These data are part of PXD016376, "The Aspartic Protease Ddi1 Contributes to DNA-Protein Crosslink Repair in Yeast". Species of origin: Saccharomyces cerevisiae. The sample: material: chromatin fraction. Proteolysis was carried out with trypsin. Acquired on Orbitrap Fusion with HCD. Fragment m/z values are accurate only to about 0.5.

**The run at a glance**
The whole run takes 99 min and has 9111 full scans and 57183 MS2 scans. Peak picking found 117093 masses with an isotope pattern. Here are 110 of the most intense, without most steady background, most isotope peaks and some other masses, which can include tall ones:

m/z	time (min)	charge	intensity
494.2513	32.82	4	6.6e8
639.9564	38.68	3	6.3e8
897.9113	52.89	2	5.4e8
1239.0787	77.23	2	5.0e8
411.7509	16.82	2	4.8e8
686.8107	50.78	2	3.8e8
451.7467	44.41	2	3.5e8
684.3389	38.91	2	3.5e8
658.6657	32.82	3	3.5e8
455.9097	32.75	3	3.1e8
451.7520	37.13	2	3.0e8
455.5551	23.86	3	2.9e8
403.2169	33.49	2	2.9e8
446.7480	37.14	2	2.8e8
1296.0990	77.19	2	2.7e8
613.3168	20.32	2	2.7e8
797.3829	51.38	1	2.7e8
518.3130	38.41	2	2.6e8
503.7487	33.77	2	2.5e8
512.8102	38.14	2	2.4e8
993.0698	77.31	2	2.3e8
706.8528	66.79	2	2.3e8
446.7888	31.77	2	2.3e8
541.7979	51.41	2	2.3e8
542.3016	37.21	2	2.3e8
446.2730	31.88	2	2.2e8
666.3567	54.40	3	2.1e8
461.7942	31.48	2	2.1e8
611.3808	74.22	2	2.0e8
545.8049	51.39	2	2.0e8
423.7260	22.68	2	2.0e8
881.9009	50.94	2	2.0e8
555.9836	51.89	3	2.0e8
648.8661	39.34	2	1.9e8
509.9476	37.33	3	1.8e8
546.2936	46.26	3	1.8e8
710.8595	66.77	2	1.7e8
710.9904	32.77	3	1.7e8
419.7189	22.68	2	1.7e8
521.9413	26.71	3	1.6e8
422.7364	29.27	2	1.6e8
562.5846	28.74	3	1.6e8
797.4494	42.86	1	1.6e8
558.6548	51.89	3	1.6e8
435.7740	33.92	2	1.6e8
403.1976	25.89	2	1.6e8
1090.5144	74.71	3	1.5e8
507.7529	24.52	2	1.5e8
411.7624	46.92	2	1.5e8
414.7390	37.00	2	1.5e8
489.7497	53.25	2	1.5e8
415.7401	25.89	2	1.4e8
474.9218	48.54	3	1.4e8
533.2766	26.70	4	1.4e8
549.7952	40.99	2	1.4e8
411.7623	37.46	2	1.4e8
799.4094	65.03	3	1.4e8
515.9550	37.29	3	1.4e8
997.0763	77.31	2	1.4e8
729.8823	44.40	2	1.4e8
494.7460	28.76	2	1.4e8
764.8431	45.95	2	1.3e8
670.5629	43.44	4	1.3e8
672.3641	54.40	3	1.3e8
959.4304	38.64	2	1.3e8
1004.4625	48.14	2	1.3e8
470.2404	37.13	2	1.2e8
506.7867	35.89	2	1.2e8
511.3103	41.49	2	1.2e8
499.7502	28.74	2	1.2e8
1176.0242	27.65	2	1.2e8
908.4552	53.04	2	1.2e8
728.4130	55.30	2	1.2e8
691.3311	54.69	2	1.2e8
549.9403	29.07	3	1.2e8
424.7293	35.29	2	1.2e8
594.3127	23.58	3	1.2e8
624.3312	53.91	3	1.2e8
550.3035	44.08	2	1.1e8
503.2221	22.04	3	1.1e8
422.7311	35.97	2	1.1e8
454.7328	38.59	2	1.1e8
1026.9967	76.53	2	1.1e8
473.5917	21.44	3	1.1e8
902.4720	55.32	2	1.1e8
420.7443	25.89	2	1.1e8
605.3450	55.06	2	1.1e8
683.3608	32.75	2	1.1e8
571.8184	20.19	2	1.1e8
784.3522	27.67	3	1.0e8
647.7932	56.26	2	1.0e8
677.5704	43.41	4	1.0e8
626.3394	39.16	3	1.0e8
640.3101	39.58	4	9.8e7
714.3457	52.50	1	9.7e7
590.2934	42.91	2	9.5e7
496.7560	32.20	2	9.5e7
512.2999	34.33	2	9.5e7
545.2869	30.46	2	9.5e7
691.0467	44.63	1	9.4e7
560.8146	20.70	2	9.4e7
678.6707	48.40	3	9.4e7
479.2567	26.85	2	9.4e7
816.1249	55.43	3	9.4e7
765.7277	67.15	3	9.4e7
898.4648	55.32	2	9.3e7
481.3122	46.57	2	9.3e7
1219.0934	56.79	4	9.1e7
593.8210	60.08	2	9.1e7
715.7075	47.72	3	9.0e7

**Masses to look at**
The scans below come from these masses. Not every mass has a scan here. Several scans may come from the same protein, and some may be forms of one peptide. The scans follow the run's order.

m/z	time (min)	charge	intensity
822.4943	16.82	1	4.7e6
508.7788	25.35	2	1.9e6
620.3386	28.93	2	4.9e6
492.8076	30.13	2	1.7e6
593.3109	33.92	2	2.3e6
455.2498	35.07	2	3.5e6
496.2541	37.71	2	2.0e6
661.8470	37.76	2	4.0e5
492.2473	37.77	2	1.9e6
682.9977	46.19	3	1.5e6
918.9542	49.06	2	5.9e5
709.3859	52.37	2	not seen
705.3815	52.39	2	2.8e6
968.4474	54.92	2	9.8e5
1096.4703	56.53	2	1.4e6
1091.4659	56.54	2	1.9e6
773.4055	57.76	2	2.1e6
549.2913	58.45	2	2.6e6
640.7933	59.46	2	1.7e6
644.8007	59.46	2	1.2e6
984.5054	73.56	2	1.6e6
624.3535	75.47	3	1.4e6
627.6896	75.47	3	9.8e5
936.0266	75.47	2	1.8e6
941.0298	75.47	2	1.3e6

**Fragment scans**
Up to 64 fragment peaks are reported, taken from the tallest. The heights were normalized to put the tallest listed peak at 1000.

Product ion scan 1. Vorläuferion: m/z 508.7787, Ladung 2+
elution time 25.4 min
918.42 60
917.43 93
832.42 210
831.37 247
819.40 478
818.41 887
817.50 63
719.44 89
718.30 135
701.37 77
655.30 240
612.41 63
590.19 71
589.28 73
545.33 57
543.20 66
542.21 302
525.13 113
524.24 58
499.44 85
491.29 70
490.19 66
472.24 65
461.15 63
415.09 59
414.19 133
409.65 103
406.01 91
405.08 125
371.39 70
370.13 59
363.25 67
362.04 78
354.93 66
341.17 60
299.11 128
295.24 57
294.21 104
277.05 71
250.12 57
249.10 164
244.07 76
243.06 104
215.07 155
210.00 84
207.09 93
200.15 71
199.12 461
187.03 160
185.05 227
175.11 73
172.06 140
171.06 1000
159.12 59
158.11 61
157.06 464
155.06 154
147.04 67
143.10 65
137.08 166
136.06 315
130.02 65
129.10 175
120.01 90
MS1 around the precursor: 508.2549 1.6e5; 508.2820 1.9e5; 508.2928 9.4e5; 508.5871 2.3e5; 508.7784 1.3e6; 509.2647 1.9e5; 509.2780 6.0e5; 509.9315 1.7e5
Marked peaks: y1 at 155.06, y3 at 299.11, y4 at 414.19, y5 at 542.21, y6 at 655.30, y7 at 818.41, y7++ at 409.65, y8 at 917.43, b2 at 199.12, b3 at 362.04, b6 at 718.30, y5-H2O at 524.24, y5-NH3 at 525.13, b6-NH3 at 701.37, a2 at 171.06, imm. Y at 136.06, y5 M+1 at 543.20, y7 M+1 at 819.40, y8 M+1 at 918.42
Candidate: VVYIQDSGK[Label:13C(6)15N(2)]
Est. probability: 99%
Source protein: 5'-3' exoribonuclease 1 (XRN1, P22147)

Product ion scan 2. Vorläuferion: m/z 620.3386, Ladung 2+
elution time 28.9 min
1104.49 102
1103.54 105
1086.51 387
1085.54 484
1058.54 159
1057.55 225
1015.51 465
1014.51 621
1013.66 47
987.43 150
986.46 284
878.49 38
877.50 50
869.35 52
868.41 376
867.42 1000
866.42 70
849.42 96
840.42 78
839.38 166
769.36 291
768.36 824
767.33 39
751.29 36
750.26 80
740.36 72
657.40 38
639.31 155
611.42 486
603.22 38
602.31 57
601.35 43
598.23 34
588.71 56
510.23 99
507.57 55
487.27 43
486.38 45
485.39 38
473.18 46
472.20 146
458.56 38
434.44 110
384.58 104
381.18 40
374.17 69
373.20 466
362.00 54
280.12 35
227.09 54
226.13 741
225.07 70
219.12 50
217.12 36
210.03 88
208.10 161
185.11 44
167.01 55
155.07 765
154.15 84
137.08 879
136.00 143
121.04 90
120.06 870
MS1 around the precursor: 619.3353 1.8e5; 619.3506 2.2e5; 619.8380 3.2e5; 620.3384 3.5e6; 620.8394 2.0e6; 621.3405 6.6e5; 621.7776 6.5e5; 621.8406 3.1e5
Marked peaks: y1 at 155.07, y2 at 226.13, y3 at 373.20, y4 at 472.20, y5 at 601.35, b2 at 280.12, b3 at 381.18, b4 at 510.23, b5 at 639.31, b6 at 768.36, b6++ at 384.58, b7 at 867.42, b7++ at 434.44, b8 at 1014.51, b9 at 1085.54, y1-H2O at 137.08, y2-H2O at 208.10, b6-H2O at 750.26, b7-H2O at 849.42, a6 at 740.36, a7 at 839.38, a8 at 986.46, a9 at 1057.55, precursor-H2O++ at 611.42, imm. F at 120.06, y3 M+1 at 374.17, y4 M+1 at 473.18, b6 M+1 at 769.36, b7 M+1 at 868.41, b8 M+1 at 1015.51, b9 M+1 at 1086.51
Candidate: R[Label:13C(6)15N(4)]LTEEEVFAK[Label:13C(6)15N(2)]
Est. probability: 99%
Source protein: 5'-3' exoribonuclease 1 (XRN1, P22147)

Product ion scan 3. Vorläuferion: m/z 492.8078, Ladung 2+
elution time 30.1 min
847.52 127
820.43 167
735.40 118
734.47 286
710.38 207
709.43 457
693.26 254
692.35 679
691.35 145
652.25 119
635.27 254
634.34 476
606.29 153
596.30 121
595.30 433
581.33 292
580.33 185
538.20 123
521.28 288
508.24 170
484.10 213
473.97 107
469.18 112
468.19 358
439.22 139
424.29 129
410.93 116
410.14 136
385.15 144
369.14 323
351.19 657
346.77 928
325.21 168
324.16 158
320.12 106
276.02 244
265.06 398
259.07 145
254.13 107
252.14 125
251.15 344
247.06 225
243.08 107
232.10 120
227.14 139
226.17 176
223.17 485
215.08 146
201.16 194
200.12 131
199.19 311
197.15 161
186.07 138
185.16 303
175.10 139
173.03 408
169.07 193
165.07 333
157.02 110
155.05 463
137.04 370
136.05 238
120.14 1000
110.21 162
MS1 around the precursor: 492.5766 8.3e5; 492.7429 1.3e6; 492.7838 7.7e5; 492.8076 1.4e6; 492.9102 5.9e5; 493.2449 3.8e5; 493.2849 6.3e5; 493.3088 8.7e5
Marked peaks: y1 at 155.05, y2 at 254.13, y3 at 351.19, y7 at 734.47, y8 at 847.52, y8++ at 424.29, b2 at 251.15, b6 at 634.34, y1-H2O at 137.04, a2 at 223.17, y5 or b5 at 521.28, b6 M+1 at 635.27, y7 M+1 at 735.40
Candidate: HINVGIPVK[Label:13C(6)15N(2)]
Est. probability: 99%
Source protein: 5'-3' exoribonuclease 1 (XRN1, P22147)

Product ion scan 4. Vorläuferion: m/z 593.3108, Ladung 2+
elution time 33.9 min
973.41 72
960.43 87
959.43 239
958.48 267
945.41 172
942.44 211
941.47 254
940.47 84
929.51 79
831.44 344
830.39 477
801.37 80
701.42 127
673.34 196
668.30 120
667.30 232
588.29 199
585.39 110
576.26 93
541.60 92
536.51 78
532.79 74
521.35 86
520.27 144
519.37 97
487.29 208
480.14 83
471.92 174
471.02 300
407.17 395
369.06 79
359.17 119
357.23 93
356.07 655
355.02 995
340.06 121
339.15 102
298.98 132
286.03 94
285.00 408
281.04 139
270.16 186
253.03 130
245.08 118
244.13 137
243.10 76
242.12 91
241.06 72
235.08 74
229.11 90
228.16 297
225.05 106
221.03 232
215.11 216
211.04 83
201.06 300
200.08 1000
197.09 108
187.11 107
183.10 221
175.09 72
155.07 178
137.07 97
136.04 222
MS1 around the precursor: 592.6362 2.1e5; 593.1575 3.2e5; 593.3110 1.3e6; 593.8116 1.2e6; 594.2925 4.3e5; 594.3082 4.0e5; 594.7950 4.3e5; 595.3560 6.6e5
Marked peaks: y1 at 155.07, y2 at 270.16, y3 at 407.17, y4 at 520.27, y5 at 667.30, y6 at 830.39, y7 at 958.48, y8++ at 536.51, b2 at 228.16, y7-H2O at 940.47, y7-NH3 at 941.47, b2-NH3 at 211.04, b3-NH3 at 339.15, a2 at 200.08, imm. Y at 136.04, y5 M+1 at 668.30
Candidate: NLQYFIHDK[Label:13C(6)15N(2)]
Est. probability: 99%
Source protein: 5'-3' exoribonuclease 1 (XRN1, P22147)

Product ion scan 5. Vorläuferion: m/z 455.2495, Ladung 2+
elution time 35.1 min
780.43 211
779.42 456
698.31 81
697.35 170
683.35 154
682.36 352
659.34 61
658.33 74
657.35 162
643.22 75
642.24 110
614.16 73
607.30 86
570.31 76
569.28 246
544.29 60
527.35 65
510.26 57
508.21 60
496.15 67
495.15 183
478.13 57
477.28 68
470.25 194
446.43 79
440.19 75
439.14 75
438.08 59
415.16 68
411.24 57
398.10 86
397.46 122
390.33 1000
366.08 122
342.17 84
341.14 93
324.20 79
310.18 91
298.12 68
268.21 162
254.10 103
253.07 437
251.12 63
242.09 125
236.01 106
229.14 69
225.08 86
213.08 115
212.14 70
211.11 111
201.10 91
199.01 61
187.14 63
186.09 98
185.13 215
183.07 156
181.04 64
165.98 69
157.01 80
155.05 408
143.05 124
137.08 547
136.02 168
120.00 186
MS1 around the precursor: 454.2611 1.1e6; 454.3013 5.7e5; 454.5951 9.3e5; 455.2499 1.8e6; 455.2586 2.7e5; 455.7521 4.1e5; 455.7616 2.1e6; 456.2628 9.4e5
Marked peaks: y1 at 155.05, y2 at 268.21, y3 at 415.16, y4 at 544.29, y5 at 657.35, b2 at 253.07, b3 at 366.08, b4 at 495.15, b5 at 642.24, y1-H2O at 137.08, y2-NH3 at 251.12, b4-H2O at 477.28, a2 at 225.08, imm. F at 120.00, b4 M+1 at 496.15, y5 M+1 at 658.33
Candidate: DHLEFLK[Label:13C(6)15N(2)]
Est. probability: 99%
Source protein: 5'-3' exoribonuclease 1 (XRN1, P22147)

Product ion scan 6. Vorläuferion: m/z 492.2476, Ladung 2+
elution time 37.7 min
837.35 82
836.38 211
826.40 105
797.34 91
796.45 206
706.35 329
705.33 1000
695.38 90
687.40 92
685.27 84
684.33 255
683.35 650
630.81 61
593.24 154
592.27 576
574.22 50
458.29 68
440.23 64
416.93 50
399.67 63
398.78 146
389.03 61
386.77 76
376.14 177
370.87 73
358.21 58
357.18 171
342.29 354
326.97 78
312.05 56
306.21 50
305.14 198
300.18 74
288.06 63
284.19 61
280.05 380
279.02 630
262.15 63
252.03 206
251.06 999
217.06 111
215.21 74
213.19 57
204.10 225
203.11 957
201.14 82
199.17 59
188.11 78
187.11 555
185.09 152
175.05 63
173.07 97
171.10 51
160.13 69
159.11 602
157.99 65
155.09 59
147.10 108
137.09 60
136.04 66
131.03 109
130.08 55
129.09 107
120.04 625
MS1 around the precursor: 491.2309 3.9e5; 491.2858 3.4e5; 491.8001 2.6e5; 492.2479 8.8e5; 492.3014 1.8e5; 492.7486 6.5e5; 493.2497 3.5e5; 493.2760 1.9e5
Marked peaks: y1 at 147.10, y2 at 204.10, y3 at 305.14, y4 at 376.14, y6 at 592.27, y7 at 705.33, y8 at 836.38, b2 at 279.02, b8 at 837.35, y1-H2O at 129.09, y2-NH3 at 187.11, y6-H2O at 574.22, y7-H2O at 687.40, a2 at 251.06, y6 M+1 at 593.24, y7 M+1 at 706.35
Candidate: FMITDATGK
Est. probability: 99%
Source protein: 5'-3' exoribonuclease 1 (XRN1, P22147)

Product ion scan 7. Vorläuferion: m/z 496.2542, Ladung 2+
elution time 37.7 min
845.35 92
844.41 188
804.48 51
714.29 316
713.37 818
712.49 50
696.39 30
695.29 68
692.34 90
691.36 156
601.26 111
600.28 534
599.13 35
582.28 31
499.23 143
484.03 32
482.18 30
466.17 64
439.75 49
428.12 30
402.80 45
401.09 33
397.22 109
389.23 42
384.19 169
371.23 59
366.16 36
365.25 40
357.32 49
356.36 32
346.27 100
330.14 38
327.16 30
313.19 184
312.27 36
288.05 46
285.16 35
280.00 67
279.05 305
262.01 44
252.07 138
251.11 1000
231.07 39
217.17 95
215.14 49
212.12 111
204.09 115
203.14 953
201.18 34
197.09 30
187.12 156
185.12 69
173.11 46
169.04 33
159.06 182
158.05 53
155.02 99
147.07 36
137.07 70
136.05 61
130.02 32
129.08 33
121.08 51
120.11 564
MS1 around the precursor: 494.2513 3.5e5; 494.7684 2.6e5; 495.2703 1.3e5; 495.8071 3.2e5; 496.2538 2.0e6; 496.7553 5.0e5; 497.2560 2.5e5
Against scan 6, this peptide measures about 8.01 Da heavier. The peaks in common include scan 6's b2. Moved by the same mass: scan 6's y1 to 155.02, y2 to 212.12, y3 to 313.19, y4 to 384.19, y6 to 600.28.
Marked peaks: y1 at 155.02, y2 at 212.12, y3 at 313.19, y4 at 384.19, y5 at 499.23, y6 at 600.28, y7 at 713.37, y8 at 844.41, b2 at 279.05, y1-H2O at 137.07, y5-NH3 at 482.18, y6-H2O at 582.28, y7-H2O at 695.29, a2 at 251.11, y6 M+1 at 601.26, y7 M+1 at 714.29, y8 M+1 at 845.35
Candidate: FMITDATGK[Label:13C(6)15N(2)]
Est. probability: 99%
Source protein: 5'-3' exoribonuclease 1 (XRN1, P22147)

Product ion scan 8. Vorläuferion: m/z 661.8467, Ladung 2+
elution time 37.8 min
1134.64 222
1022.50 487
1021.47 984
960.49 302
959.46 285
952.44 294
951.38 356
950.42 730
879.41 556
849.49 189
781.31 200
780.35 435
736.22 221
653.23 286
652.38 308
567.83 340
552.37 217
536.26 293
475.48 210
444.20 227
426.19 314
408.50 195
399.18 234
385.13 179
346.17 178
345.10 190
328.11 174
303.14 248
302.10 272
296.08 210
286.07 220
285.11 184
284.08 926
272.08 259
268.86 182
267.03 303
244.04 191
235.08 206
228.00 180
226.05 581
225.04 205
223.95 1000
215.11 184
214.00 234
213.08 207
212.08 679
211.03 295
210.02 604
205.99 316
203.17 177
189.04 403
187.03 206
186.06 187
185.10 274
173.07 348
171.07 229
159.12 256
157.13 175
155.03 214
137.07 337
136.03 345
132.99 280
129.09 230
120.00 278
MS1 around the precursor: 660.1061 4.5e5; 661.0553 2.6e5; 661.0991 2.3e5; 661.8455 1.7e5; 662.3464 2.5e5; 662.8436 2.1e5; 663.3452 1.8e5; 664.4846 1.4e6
Marked peaks: y1 at 155.03, y2 at 286.07, y3 at 399.18, y4 at 536.26, y6 at 780.35, y7 at 879.41, y8 at 950.42, y9 at 1021.47, y10 at 1134.64, y10++ at 567.83, b2 at 189.04, b3 at 302.10, b5 at 444.20, b2-H2O at 171.07, b3-H2O at 284.08, b5-H2O at 426.19, a4 at 345.10, y6 M+1 at 781.31, y8 M+1 at 951.38, y9 M+1 at 1022.50
Candidate: TSIAAVEDHIMK[Label:13C(6)15N(2)]
Est. probability: 99%
Source protein: 5'-3' exoribonuclease 1 (XRN1, P22147)

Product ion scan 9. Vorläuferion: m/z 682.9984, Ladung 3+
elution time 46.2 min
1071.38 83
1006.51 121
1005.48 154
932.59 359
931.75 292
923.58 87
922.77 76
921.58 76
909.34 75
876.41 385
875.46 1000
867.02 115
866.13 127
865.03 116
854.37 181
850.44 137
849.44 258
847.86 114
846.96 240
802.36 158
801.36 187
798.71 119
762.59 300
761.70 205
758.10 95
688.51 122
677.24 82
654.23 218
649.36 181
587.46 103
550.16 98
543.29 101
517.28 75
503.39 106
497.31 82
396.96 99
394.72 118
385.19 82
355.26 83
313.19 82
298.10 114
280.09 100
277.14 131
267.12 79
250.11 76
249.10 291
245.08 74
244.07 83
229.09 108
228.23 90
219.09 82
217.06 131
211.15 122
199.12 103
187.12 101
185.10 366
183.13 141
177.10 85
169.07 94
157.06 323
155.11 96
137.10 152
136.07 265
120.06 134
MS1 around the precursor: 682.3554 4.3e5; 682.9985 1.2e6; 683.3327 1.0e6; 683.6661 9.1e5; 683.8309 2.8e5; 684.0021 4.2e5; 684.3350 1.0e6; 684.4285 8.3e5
Marked peaks: y1 at 155.11, y4 at 543.29, y9++ at 587.46, y11++ at 688.51, y12++ at 761.70, y14++ at 846.96, y15++ at 875.46, b2 at 185.10, b3 at 298.10, b4 at 355.26, y2-NH3 at 267.12, y16-H2O++ at 922.77, b3-H2O at 280.09, a2 at 157.06, y17+++ or b7-H2O at 654.23, precursor-H2O+++ at 677.24, imm. F at 120.06
Candidate: SPLGGIFSDIEHNHC[Carbamidomethyl]VEK[Label:13C(6)15N(2)]
Est. probability: 99%
Source protein: 5'-3' exoribonuclease 1 (XRN1, P22147)

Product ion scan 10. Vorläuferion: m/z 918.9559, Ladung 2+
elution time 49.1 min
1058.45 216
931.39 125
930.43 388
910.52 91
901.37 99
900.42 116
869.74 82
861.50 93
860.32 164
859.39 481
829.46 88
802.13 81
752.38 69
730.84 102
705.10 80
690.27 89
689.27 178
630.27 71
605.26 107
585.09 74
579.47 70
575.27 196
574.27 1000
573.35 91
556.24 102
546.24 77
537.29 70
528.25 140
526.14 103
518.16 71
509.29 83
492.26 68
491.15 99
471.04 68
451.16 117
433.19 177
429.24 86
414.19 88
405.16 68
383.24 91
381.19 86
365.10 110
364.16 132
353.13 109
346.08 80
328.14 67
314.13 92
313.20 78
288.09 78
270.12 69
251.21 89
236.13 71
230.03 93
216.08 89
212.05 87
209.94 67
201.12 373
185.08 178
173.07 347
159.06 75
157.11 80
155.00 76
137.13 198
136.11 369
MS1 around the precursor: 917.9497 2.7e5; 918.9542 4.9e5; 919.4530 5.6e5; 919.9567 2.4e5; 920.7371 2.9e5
Marked peaks: y1 at 185.08, y2 at 314.13, y4 at 574.27, y5 at 689.27, y7 at 859.39, y8 at 930.43, y9 at 1058.45, b2 at 201.12, b3 at 364.16, b4 at 451.16, y4-H2O at 556.24, b3-H2O at 346.08, b4-H2O at 433.19, b5-H2O at 546.24, a2 at 173.07, imm. Y at 136.11, y4 M+1 at 575.27, y5 M+1 at 690.27, y7 M+1 at 860.32, y8 M+1 at 931.39
Candidate: TVYSLSQQAGLDPYER[Label:13C(6)15N(4)]
Est. probability: 99%
Source protein: Nucleoporin NUP84 (NUP84, P52891)

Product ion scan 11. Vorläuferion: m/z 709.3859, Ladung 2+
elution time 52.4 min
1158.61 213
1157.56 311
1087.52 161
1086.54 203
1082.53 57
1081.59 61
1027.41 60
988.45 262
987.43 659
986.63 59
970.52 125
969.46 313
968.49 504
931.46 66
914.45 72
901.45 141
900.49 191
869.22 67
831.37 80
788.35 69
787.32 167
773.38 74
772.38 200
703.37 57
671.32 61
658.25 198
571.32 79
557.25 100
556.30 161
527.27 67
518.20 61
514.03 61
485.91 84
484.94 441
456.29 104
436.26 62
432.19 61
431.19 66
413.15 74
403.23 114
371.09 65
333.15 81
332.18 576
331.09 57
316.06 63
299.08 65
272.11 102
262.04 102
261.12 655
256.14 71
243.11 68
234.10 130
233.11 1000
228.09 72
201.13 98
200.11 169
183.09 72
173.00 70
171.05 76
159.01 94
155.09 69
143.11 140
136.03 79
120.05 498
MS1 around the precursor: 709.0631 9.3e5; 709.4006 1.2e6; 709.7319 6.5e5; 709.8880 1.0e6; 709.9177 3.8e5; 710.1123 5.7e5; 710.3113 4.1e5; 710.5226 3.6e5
Marked peaks: y1 at 155.09, y2 at 256.14, y4 at 456.29, y5 at 571.32, y6 at 658.25, y7 at 787.32, y8 at 900.49, y9 at 987.43, y10 at 1086.54, y11 at 1157.56, b2 at 261.12, b3 at 332.18, b4 at 431.19, b5 at 518.20, b2-H2O at 243.11, b4-H2O at 413.15, a2 at 233.11, a4 at 403.23, y7 M+1 at 788.35, y8 M+1 at 901.45, y9 M+1 at 988.45, y10 M+1 at 1087.52, y11 M+1 at 1158.61
Candidate: FIAVSLESDSLTK[Label:13C(6)15N(2)]
Est. probability: 99%
Source protein: 5'-3' exoribonuclease 1 (XRN1, P22147)

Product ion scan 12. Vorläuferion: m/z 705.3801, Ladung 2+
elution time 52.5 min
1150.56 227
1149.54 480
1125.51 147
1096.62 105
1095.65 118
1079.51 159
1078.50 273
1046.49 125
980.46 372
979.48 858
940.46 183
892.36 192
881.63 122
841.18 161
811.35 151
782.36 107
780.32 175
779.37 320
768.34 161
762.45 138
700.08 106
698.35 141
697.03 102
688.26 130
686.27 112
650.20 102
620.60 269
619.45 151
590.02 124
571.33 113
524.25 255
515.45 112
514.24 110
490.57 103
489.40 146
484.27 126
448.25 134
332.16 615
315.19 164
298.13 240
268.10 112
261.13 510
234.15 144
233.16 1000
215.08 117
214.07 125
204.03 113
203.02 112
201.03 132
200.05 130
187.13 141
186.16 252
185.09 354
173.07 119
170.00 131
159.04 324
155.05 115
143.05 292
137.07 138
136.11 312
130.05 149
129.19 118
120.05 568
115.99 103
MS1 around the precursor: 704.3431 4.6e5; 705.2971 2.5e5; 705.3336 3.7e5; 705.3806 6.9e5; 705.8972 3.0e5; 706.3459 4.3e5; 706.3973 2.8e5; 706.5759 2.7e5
Against scan 11, the neutral mass is about 8.01 Da lighter. The peaks in common include that scan's b2 and b3. Shifted by that mass: that scan's y4 to 448.25, y6 to 650.20, y7 to 779.37, y8 to 892.36, y9 to 979.48.
Marked peaks: y4 at 448.25, y6 at 650.20, y7 at 779.37, y8 at 892.36, y9 at 979.48, y10 at 1078.50, y11 at 1149.54, b2 at 261.13, b3 at 332.16, y1-NH3 at 130.05, a2 at 233.16, y7 M+1 at 780.32, y9 M+1 at 980.46, y10 M+1 at 1079.51, y11 M+1 at 1150.56
Candidate: FIAVSLESDSLTK
Est. probability: 99%
Source protein: 5'-3' exoribonuclease 1 (XRN1, P22147)

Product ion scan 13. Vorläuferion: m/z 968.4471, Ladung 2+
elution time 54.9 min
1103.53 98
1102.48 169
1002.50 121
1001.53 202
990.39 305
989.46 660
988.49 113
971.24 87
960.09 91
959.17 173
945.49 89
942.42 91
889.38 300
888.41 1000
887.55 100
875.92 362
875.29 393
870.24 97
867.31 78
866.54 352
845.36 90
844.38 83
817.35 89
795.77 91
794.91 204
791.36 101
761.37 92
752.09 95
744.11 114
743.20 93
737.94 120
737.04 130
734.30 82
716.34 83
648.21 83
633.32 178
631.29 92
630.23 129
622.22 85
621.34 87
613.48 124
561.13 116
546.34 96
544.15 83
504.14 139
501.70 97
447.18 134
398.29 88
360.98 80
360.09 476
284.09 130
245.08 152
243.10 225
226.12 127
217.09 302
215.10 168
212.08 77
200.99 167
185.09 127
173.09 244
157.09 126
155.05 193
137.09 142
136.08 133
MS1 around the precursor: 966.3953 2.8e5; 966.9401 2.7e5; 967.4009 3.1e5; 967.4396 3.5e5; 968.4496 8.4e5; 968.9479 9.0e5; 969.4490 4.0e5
Marked peaks: y1 at 155.05, y2 at 226.12, y4 at 504.14, y6 at 734.30, y7 at 791.36, y8 at 888.41, y9 at 989.46, y10 at 1102.48, y16++ at 875.29, b3 at 284.09, b5 at 546.34, y1-H2O at 137.09, y6-H2O at 716.34, y16-H2O++ at 866.54, b8-NH3 at 817.35, y5 or b6 at 633.32, y8 M+1 at 889.38, y9 M+1 at 990.39, y10 M+1 at 1103.53
Candidate: GEPFDSNSITPGTEFMAK[Label:13C(6)15N(2)]
Est. probability: 99%
Source protein: 5'-3' exoribonuclease 1 (XRN1, P22147)

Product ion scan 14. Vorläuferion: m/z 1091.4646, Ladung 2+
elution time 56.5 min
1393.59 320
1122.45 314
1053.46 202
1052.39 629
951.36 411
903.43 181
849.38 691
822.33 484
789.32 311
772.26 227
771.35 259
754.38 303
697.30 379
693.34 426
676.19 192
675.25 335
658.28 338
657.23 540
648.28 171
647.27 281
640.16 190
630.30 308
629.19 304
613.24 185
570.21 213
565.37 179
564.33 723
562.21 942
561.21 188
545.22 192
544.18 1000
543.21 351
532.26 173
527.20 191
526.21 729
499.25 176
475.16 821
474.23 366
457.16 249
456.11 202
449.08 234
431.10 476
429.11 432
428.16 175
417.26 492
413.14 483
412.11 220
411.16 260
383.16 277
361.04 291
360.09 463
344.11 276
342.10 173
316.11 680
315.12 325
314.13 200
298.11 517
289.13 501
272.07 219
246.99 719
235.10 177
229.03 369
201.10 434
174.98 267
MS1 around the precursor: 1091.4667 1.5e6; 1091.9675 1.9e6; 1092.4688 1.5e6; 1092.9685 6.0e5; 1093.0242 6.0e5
Marked peaks: y1 at 174.98, y2 at 289.13, y3 at 417.26, y4 at 564.33, y5 at 693.34, y6 at 822.33, y7 at 951.36, y8 at 1052.39, y11 at 1393.59, y11++ at 697.30, y12++ at 754.38, b2 at 246.99, b3 at 360.09, b4 at 475.16, b5 at 562.21, b6 at 675.25, b7 at 789.32, y2-NH3 at 272.07, b2-H2O at 229.03, b3-H2O at 342.10, b4-H2O at 457.16, b5-H2O at 544.18, b6-H2O at 657.23, b7-H2O at 771.35, a6 at 647.27, b5-H2O M+1 at 545.22, y4 M+1 at 565.37, b6 M+1 at 676.19, y8 M+1 at 1053.46
Candidate: MDLDSINPDETEEEFQNR
Est. probability: 99%
Source protein: 5'-3' exoribonuclease 1 (XRN1, P22147)

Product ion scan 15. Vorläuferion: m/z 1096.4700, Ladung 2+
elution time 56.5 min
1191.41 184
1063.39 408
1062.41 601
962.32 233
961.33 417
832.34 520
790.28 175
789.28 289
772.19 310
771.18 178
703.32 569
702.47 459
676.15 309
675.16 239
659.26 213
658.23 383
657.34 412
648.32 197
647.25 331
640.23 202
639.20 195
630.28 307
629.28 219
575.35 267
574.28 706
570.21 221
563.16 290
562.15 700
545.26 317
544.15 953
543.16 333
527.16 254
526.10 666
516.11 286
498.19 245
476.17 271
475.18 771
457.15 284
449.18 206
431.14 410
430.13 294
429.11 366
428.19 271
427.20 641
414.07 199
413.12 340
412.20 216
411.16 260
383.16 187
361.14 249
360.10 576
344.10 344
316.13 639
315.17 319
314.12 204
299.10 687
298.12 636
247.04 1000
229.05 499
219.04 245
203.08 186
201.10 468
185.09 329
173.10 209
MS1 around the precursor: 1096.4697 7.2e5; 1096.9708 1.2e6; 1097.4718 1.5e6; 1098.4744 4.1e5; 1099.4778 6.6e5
Compared with scan 14, this peptide measures about 10.01 Da heavier. The peaks in common include scan 14's b2, b3, b4, b5, b6 and b7. Moved by the same mass: that scan's y1 to 185.09, y2 to 299.10, y3 to 427.20, y4 to 574.28, y5 to 703.32.
Marked peaks: y1 at 185.09, y2 at 299.10, y3 at 427.20, y4 at 574.28, y5 at 703.32, y6 at 832.34, y7 at 961.33, y8 at 1062.41, y9 at 1191.41, y11++ at 702.47, b2 at 247.04, b3 at 360.10, b4 at 475.18, b5 at 562.15, b6 at 675.16, b7 at 789.28, b2-H2O at 229.05, b4-H2O at 457.15, b5-H2O at 544.15, b6-H2O at 657.34, b7-H2O at 771.18, a2 at 219.04, a6 at 647.25, b4 M+1 at 476.17, b5-H2O M+1 at 545.26, b5 M+1 at 563.16, y4 M+1 at 575.35, b7 M+1 at 790.28, y7 M+1 at 962.32, y8 M+1 at 1063.39
Candidate: MDLDSINPDETEEEFQNR[Label:13C(6)15N(4)]
Est. probability: 99%
Source protein: 5'-3' exoribonuclease 1 (XRN1, P22147)

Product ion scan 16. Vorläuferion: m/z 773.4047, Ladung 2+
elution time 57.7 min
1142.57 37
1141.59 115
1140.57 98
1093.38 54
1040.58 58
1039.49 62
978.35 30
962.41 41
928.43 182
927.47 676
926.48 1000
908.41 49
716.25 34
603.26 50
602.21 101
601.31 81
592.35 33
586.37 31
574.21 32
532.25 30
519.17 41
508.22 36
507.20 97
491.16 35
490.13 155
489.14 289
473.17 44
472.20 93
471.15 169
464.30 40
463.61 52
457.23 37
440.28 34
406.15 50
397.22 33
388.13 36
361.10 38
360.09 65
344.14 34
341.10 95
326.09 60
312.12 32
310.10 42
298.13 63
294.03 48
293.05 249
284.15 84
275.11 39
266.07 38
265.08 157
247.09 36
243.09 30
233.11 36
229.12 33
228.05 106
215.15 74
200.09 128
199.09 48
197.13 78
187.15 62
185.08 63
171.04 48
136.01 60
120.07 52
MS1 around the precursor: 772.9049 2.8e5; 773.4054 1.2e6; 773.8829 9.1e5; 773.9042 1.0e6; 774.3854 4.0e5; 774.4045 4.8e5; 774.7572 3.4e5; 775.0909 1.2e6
Marked peaks: y1 at 185.08, y2 at 298.13, y5 at 601.31, y6 at 716.25, y8 at 926.48, y9 at 1039.49, y10 at 1140.57, b2 at 293.05, b3 at 406.15, b4 at 507.20, y8-H2O at 908.41, b2-H2O at 275.11, b3-H2O at 388.13, b4-H2O at 489.14, b5-H2O at 602.21, a2 at 265.08, a5 at 592.35, imm. Y at 136.01, b4 M+1 at 508.22, y8 M+1 at 927.47
Candidate: EYITIPLDSSEIR[Label:13C(6)15N(4)]
Est. probability: 99%
Source protein: 5'-3' exoribonuclease 1 (XRN1, P22147)

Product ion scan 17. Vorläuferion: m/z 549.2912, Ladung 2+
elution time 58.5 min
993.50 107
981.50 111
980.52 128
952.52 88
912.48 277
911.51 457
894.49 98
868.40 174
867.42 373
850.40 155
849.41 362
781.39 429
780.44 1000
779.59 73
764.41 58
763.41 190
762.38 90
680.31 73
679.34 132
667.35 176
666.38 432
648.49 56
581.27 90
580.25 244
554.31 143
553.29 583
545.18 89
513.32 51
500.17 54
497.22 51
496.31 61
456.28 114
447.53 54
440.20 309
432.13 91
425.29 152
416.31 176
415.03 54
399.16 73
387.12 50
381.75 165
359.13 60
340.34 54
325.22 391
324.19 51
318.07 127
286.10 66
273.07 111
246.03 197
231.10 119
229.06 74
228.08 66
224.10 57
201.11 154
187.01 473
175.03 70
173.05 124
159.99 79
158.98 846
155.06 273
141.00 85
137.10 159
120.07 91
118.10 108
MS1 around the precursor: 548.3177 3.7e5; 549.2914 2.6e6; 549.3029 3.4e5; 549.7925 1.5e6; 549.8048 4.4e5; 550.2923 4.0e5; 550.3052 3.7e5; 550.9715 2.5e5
Marked peaks: y1 at 155.06, y3 at 325.22, y4 at 440.20, y5 at 553.29, y6 at 666.38, y7 at 780.44, y8 at 911.51, y8++ at 456.28, b2 at 187.01, b3 at 318.07, b4 at 432.13, b5 at 545.18, y1-H2O at 137.10, y6-H2O at 648.49, y7-H2O at 762.38, y7-NH3 at 763.41, y8-NH3 at 894.49, b4-NH3 at 415.03, a2 at 158.98, y5 M+1 at 554.31, y6 M+1 at 667.35, y7-NH3 M+1 at 764.41, y7 M+1 at 781.39, y8 M+1 at 912.48
Candidate: DAMNLLDGIK[Label:13C(6)15N(2)]
Est. probability: 99%
Source protein: 5'-3' exoribonuclease 1 (XRN1, P22147)

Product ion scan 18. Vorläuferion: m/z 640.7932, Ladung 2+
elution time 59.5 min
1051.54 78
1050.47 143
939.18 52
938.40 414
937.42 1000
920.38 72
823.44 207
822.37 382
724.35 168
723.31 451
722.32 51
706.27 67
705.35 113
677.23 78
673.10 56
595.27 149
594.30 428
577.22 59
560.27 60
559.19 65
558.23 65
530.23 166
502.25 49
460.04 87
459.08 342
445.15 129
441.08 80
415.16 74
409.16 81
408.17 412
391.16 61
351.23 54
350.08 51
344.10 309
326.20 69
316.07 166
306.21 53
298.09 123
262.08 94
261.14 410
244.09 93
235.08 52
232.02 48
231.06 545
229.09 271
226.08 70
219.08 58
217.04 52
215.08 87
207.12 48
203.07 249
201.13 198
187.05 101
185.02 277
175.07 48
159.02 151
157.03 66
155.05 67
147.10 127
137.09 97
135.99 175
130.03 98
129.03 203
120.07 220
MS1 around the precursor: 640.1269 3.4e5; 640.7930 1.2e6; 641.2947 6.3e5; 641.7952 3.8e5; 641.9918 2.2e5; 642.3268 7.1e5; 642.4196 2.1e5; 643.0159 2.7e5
Marked peaks: y1 at 147.10, y2 at 261.14, y3 at 408.17, y4 at 594.30, y5 at 723.31, y6 at 822.37, y7 at 937.42, y8 at 1050.47, b2 at 231.06, b3 at 344.10, b4 at 459.08, b5 at 558.23, y1-H2O at 129.03, y2-NH3 at 244.09, y3-NH3 at 391.16, y4-NH3 at 577.22, y5-H2O at 705.35, y7-NH3 at 920.38, b3-H2O at 326.20, b4-H2O at 441.08, a2 at 203.07, a3 at 316.07, a5 at 530.23, imm. F at 120.07, imm. W at 159.02, y3 M+1 at 409.16, b4 M+1 at 460.04, y4 M+1 at 595.27, y5 M+1 at 724.35, y6 M+1 at 823.44, y7 M+1 at 938.40, y8 M+1 at 1051.54
Candidate: DDIDVEWFNK
Est. probability: 99%
Source protein: 5'-3' exoribonuclease 1 (XRN1, P22147)

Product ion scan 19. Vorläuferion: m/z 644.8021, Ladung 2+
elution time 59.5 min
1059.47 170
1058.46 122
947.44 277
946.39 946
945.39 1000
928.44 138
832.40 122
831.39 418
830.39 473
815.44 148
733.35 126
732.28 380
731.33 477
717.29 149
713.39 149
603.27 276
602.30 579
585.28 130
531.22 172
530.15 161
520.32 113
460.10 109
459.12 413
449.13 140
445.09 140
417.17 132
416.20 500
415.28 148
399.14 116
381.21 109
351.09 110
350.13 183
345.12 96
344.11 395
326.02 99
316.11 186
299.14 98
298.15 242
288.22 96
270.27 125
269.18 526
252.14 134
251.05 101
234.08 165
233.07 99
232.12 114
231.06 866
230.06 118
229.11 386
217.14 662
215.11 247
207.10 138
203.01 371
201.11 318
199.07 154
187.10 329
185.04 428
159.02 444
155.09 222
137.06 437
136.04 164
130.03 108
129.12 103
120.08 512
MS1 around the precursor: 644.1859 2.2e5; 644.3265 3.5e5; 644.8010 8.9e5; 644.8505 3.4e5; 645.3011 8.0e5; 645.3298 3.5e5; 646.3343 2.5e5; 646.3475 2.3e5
Relative to scan 18, the neutral mass is about 8.02 Da heavier. Recurring here: that scan's b2, b3 and b4. Moved by the same mass: scan 18's y1 to 155.09, y2 to 269.18, y3 to 416.20, y4 to 602.30, y5 to 731.33.
Marked peaks: y1 at 155.09, y2 at 269.18, y3 at 416.20, y4 at 602.30, y5 at 731.33, y6 at 830.39, y7 at 945.39, y8 at 1058.46, b2 at 231.06, b3 at 344.11, b4 at 459.12, y1-H2O at 137.06, y2-H2O at 251.05, y2-NH3 at 252.14, y3-NH3 at 399.14, y4-NH3 at 585.28, y7-NH3 at 928.44, b3-H2O at 326.02, a2 at 203.01, a3 at 316.11, imm. F at 120.08, imm. W at 159.02, y3 M+1 at 417.17, b4 M+1 at 460.10, y4 M+1 at 603.27
Candidate: DDIDVEWFNK[Label:13C(6)15N(2)]
Est. probability: 99%
Source protein: 5'-3' exoribonuclease 1 (XRN1, P22147)

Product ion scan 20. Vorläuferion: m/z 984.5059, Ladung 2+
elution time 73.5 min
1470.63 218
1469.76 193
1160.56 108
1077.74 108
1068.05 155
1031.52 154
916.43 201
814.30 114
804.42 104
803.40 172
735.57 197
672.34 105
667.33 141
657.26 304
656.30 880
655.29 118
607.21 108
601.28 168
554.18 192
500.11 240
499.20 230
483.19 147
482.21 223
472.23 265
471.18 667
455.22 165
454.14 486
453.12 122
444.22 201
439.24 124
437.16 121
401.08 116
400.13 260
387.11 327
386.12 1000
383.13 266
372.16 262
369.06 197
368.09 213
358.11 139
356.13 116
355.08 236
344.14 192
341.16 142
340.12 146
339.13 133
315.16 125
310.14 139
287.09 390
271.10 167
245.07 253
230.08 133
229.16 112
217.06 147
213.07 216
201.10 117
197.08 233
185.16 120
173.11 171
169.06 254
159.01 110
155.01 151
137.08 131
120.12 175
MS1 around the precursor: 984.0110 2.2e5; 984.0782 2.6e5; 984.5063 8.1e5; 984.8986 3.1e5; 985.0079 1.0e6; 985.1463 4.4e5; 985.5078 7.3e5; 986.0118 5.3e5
Marked peaks: y1 at 155.01, y4 at 444.22, y6 at 656.30, y7 at 803.40, y8 at 916.43, y9 at 1031.52, y10 at 1160.56, y13 at 1469.76, y13++ at 735.57, b3 at 271.10, b4 at 386.12, b5 at 499.20, y1-H2O at 137.08, b4-H2O at 368.09, b5-NH3 at 482.21, a4 at 358.11, a5 at 471.18, a7 at 667.33, imm. F at 120.12, b4 M+1 at 387.11, y6 M+1 at 657.26, y7 M+1 at 804.42, y13 M+1 at 1470.63
Candidate: VGNDIPVLEDLFPDTSTK[Label:13C(6)15N(2)]
Est. probability: 99%
Source protein: 5'-3' exoribonuclease 1 (XRN1, P22147)

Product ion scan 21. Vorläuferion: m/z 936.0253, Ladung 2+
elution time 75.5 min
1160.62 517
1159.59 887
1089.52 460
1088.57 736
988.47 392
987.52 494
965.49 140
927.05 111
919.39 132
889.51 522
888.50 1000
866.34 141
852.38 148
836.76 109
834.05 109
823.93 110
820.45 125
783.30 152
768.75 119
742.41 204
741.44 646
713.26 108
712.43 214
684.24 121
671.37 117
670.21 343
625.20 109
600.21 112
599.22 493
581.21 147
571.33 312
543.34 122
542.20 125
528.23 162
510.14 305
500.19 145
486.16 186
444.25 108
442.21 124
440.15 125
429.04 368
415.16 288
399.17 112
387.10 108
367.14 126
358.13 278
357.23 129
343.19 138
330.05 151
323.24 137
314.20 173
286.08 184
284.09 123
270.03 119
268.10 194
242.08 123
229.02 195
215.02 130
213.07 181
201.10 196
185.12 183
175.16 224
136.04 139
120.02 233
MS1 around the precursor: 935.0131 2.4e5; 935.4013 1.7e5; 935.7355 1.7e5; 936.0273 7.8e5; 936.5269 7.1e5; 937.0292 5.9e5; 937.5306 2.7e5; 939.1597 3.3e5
Marked peaks: y1 at 175.16, y3 at 387.10, y4 at 444.25, y7 at 741.44, y8 at 888.50, y9 at 987.52, y10 at 1088.57, y11 at 1159.59, b3 at 268.10, b4 at 399.17, b5 at 528.23, b6 at 599.22, b7 at 712.43, b8 at 783.30, b5-H2O at 510.14, b6-H2O at 581.21, b9-H2O at 866.34, b10-H2O at 965.49, a5 at 500.19, a7 at 684.24, y11-H2O++ or a6 at 571.33, precursor-H2O++ at 927.05, imm. F at 120.02, b6 M+1 at 600.21, b7 M+1 at 713.26, y7 M+1 at 742.41, y8 M+1 at 889.51, y9 M+1 at 988.47, y10 M+1 at 1089.52, y11 M+1 at 1160.62
Candidate: IGPMEAIATVFPVTGLVR
Est. probability: 99%
Source protein: 5'-3' exoribonuclease 1 (XRN1, P22147)

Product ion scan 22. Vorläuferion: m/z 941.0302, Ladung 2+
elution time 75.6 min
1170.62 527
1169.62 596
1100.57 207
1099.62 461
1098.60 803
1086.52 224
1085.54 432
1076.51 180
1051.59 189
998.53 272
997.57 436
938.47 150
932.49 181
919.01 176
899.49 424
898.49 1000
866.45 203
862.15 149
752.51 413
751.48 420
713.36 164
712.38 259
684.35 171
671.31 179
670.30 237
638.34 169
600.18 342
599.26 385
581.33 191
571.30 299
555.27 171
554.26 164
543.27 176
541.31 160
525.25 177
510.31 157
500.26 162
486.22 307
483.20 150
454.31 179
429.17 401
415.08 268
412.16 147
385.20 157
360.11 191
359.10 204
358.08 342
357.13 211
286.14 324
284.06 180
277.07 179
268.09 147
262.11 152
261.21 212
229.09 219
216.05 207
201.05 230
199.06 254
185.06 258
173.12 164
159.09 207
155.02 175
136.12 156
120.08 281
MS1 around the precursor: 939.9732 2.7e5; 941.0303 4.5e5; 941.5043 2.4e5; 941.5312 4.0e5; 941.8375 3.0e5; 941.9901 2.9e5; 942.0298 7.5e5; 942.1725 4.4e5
Compared with scan 21, this peptide measures about 10.01 Da heavier. The peaks in common include scan 21's b3, b6 and b7. Shifted by that mass: that scan's y1 to 185.06, y4 to 454.31, y7 to 751.48, y8 to 898.49, y9 to 997.57.
Marked peaks: y1 at 185.06, y2 at 284.06, y4 at 454.31, y5 at 555.27, y7 at 751.48, y8 at 898.49, y9 at 997.57, y10 at 1098.60, y11 at 1169.62, b3 at 268.09, b6 at 599.26, b7 at 712.38, b6-H2O at 581.33, b9-H2O at 866.45, a5 at 500.26, a6 at 571.30, a7 at 684.35, imm. F at 120.08, y8 M+1 at 899.49, y9 M+1 at 998.53, y10 M+1 at 1099.62, y11 M+1 at 1170.62
Candidate: IGPMEAIATVFPVTGLVR[Label:13C(6)15N(4)]
Est. probability: 99%
Source protein: 5'-3' exoribonuclease 1 (XRN1, P22147)

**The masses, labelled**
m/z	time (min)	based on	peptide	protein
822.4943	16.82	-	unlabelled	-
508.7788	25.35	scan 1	VVYIQDSGK[Label:13C(6)15N(2)]	XRN1
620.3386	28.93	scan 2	R[Label:13C(6)15N(4)]LTEEEVFAK[Label:13C(6)15N(2)]	XRN1
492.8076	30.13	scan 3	HINVGIPVK[Label:13C(6)15N(2)]	XRN1
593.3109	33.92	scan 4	NLQYFIHDK[Label:13C(6)15N(2)]	XRN1
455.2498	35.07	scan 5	DHLEFLK[Label:13C(6)15N(2)]	XRN1
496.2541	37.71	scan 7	FMITDATGK[Label:13C(6)15N(2)]	XRN1
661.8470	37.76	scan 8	TSIAAVEDHIMK[Label:13C(6)15N(2)]	XRN1
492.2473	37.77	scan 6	FMITDATGK	XRN1
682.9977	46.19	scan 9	SPLGGIFSDIEHNHC[Carbamidomethyl]VEK[Label:13C(6)15N(2)]	XRN1
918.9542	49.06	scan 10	TVYSLSQQAGLDPYER[Label:13C(6)15N(4)]	NUP84
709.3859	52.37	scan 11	FIAVSLESDSLTK[Label:13C(6)15N(2)]	XRN1
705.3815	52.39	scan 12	FIAVSLESDSLTK	XRN1
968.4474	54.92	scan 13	GEPFDSNSITPGTEFMAK[Label:13C(6)15N(2)]	XRN1
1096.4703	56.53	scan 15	MDLDSINPDETEEEFQNR[Label:13C(6)15N(4)]	XRN1
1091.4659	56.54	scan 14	MDLDSINPDETEEEFQNR	XRN1
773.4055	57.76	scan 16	EYITIPLDSSEIR[Label:13C(6)15N(4)]	XRN1
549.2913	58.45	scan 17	DAMNLLDGIK[Label:13C(6)15N(2)]	XRN1
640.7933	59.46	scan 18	DDIDVEWFNK	XRN1
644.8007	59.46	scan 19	DDIDVEWFNK[Label:13C(6)15N(2)]	XRN1
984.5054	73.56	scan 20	VGNDIPVLEDLFPDTSTK[Label:13C(6)15N(2)]	XRN1
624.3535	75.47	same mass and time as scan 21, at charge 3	IGPMEAIATVFPVTGLVR	XRN1
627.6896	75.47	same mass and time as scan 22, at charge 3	IGPMEAIATVFPVTGLVR[Label:13C(6)15N(4)]	XRN1
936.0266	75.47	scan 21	IGPMEAIATVFPVTGLVR	XRN1
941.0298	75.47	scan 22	IGPMEAIATVFPVTGLVR[Label:13C(6)15N(4)]	XRN1

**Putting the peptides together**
- Scans 1, 2, 3, 4, 5, 6, 7, 8, 9, 11, 12, 13, 14, 15, 16, 17, 18, 19, 20, 21 and 22: 16 peptides of 5'-3' exoribonuclease 1 (XRN1, P22147). These scans cover residues 54-63, 125-142, 146-154, 353-362, 428-434, 457-474, 691-721, 861-878, 1005-1022, 1068-1095, 1105-1129 and 1171-1179 of its 1528 residues.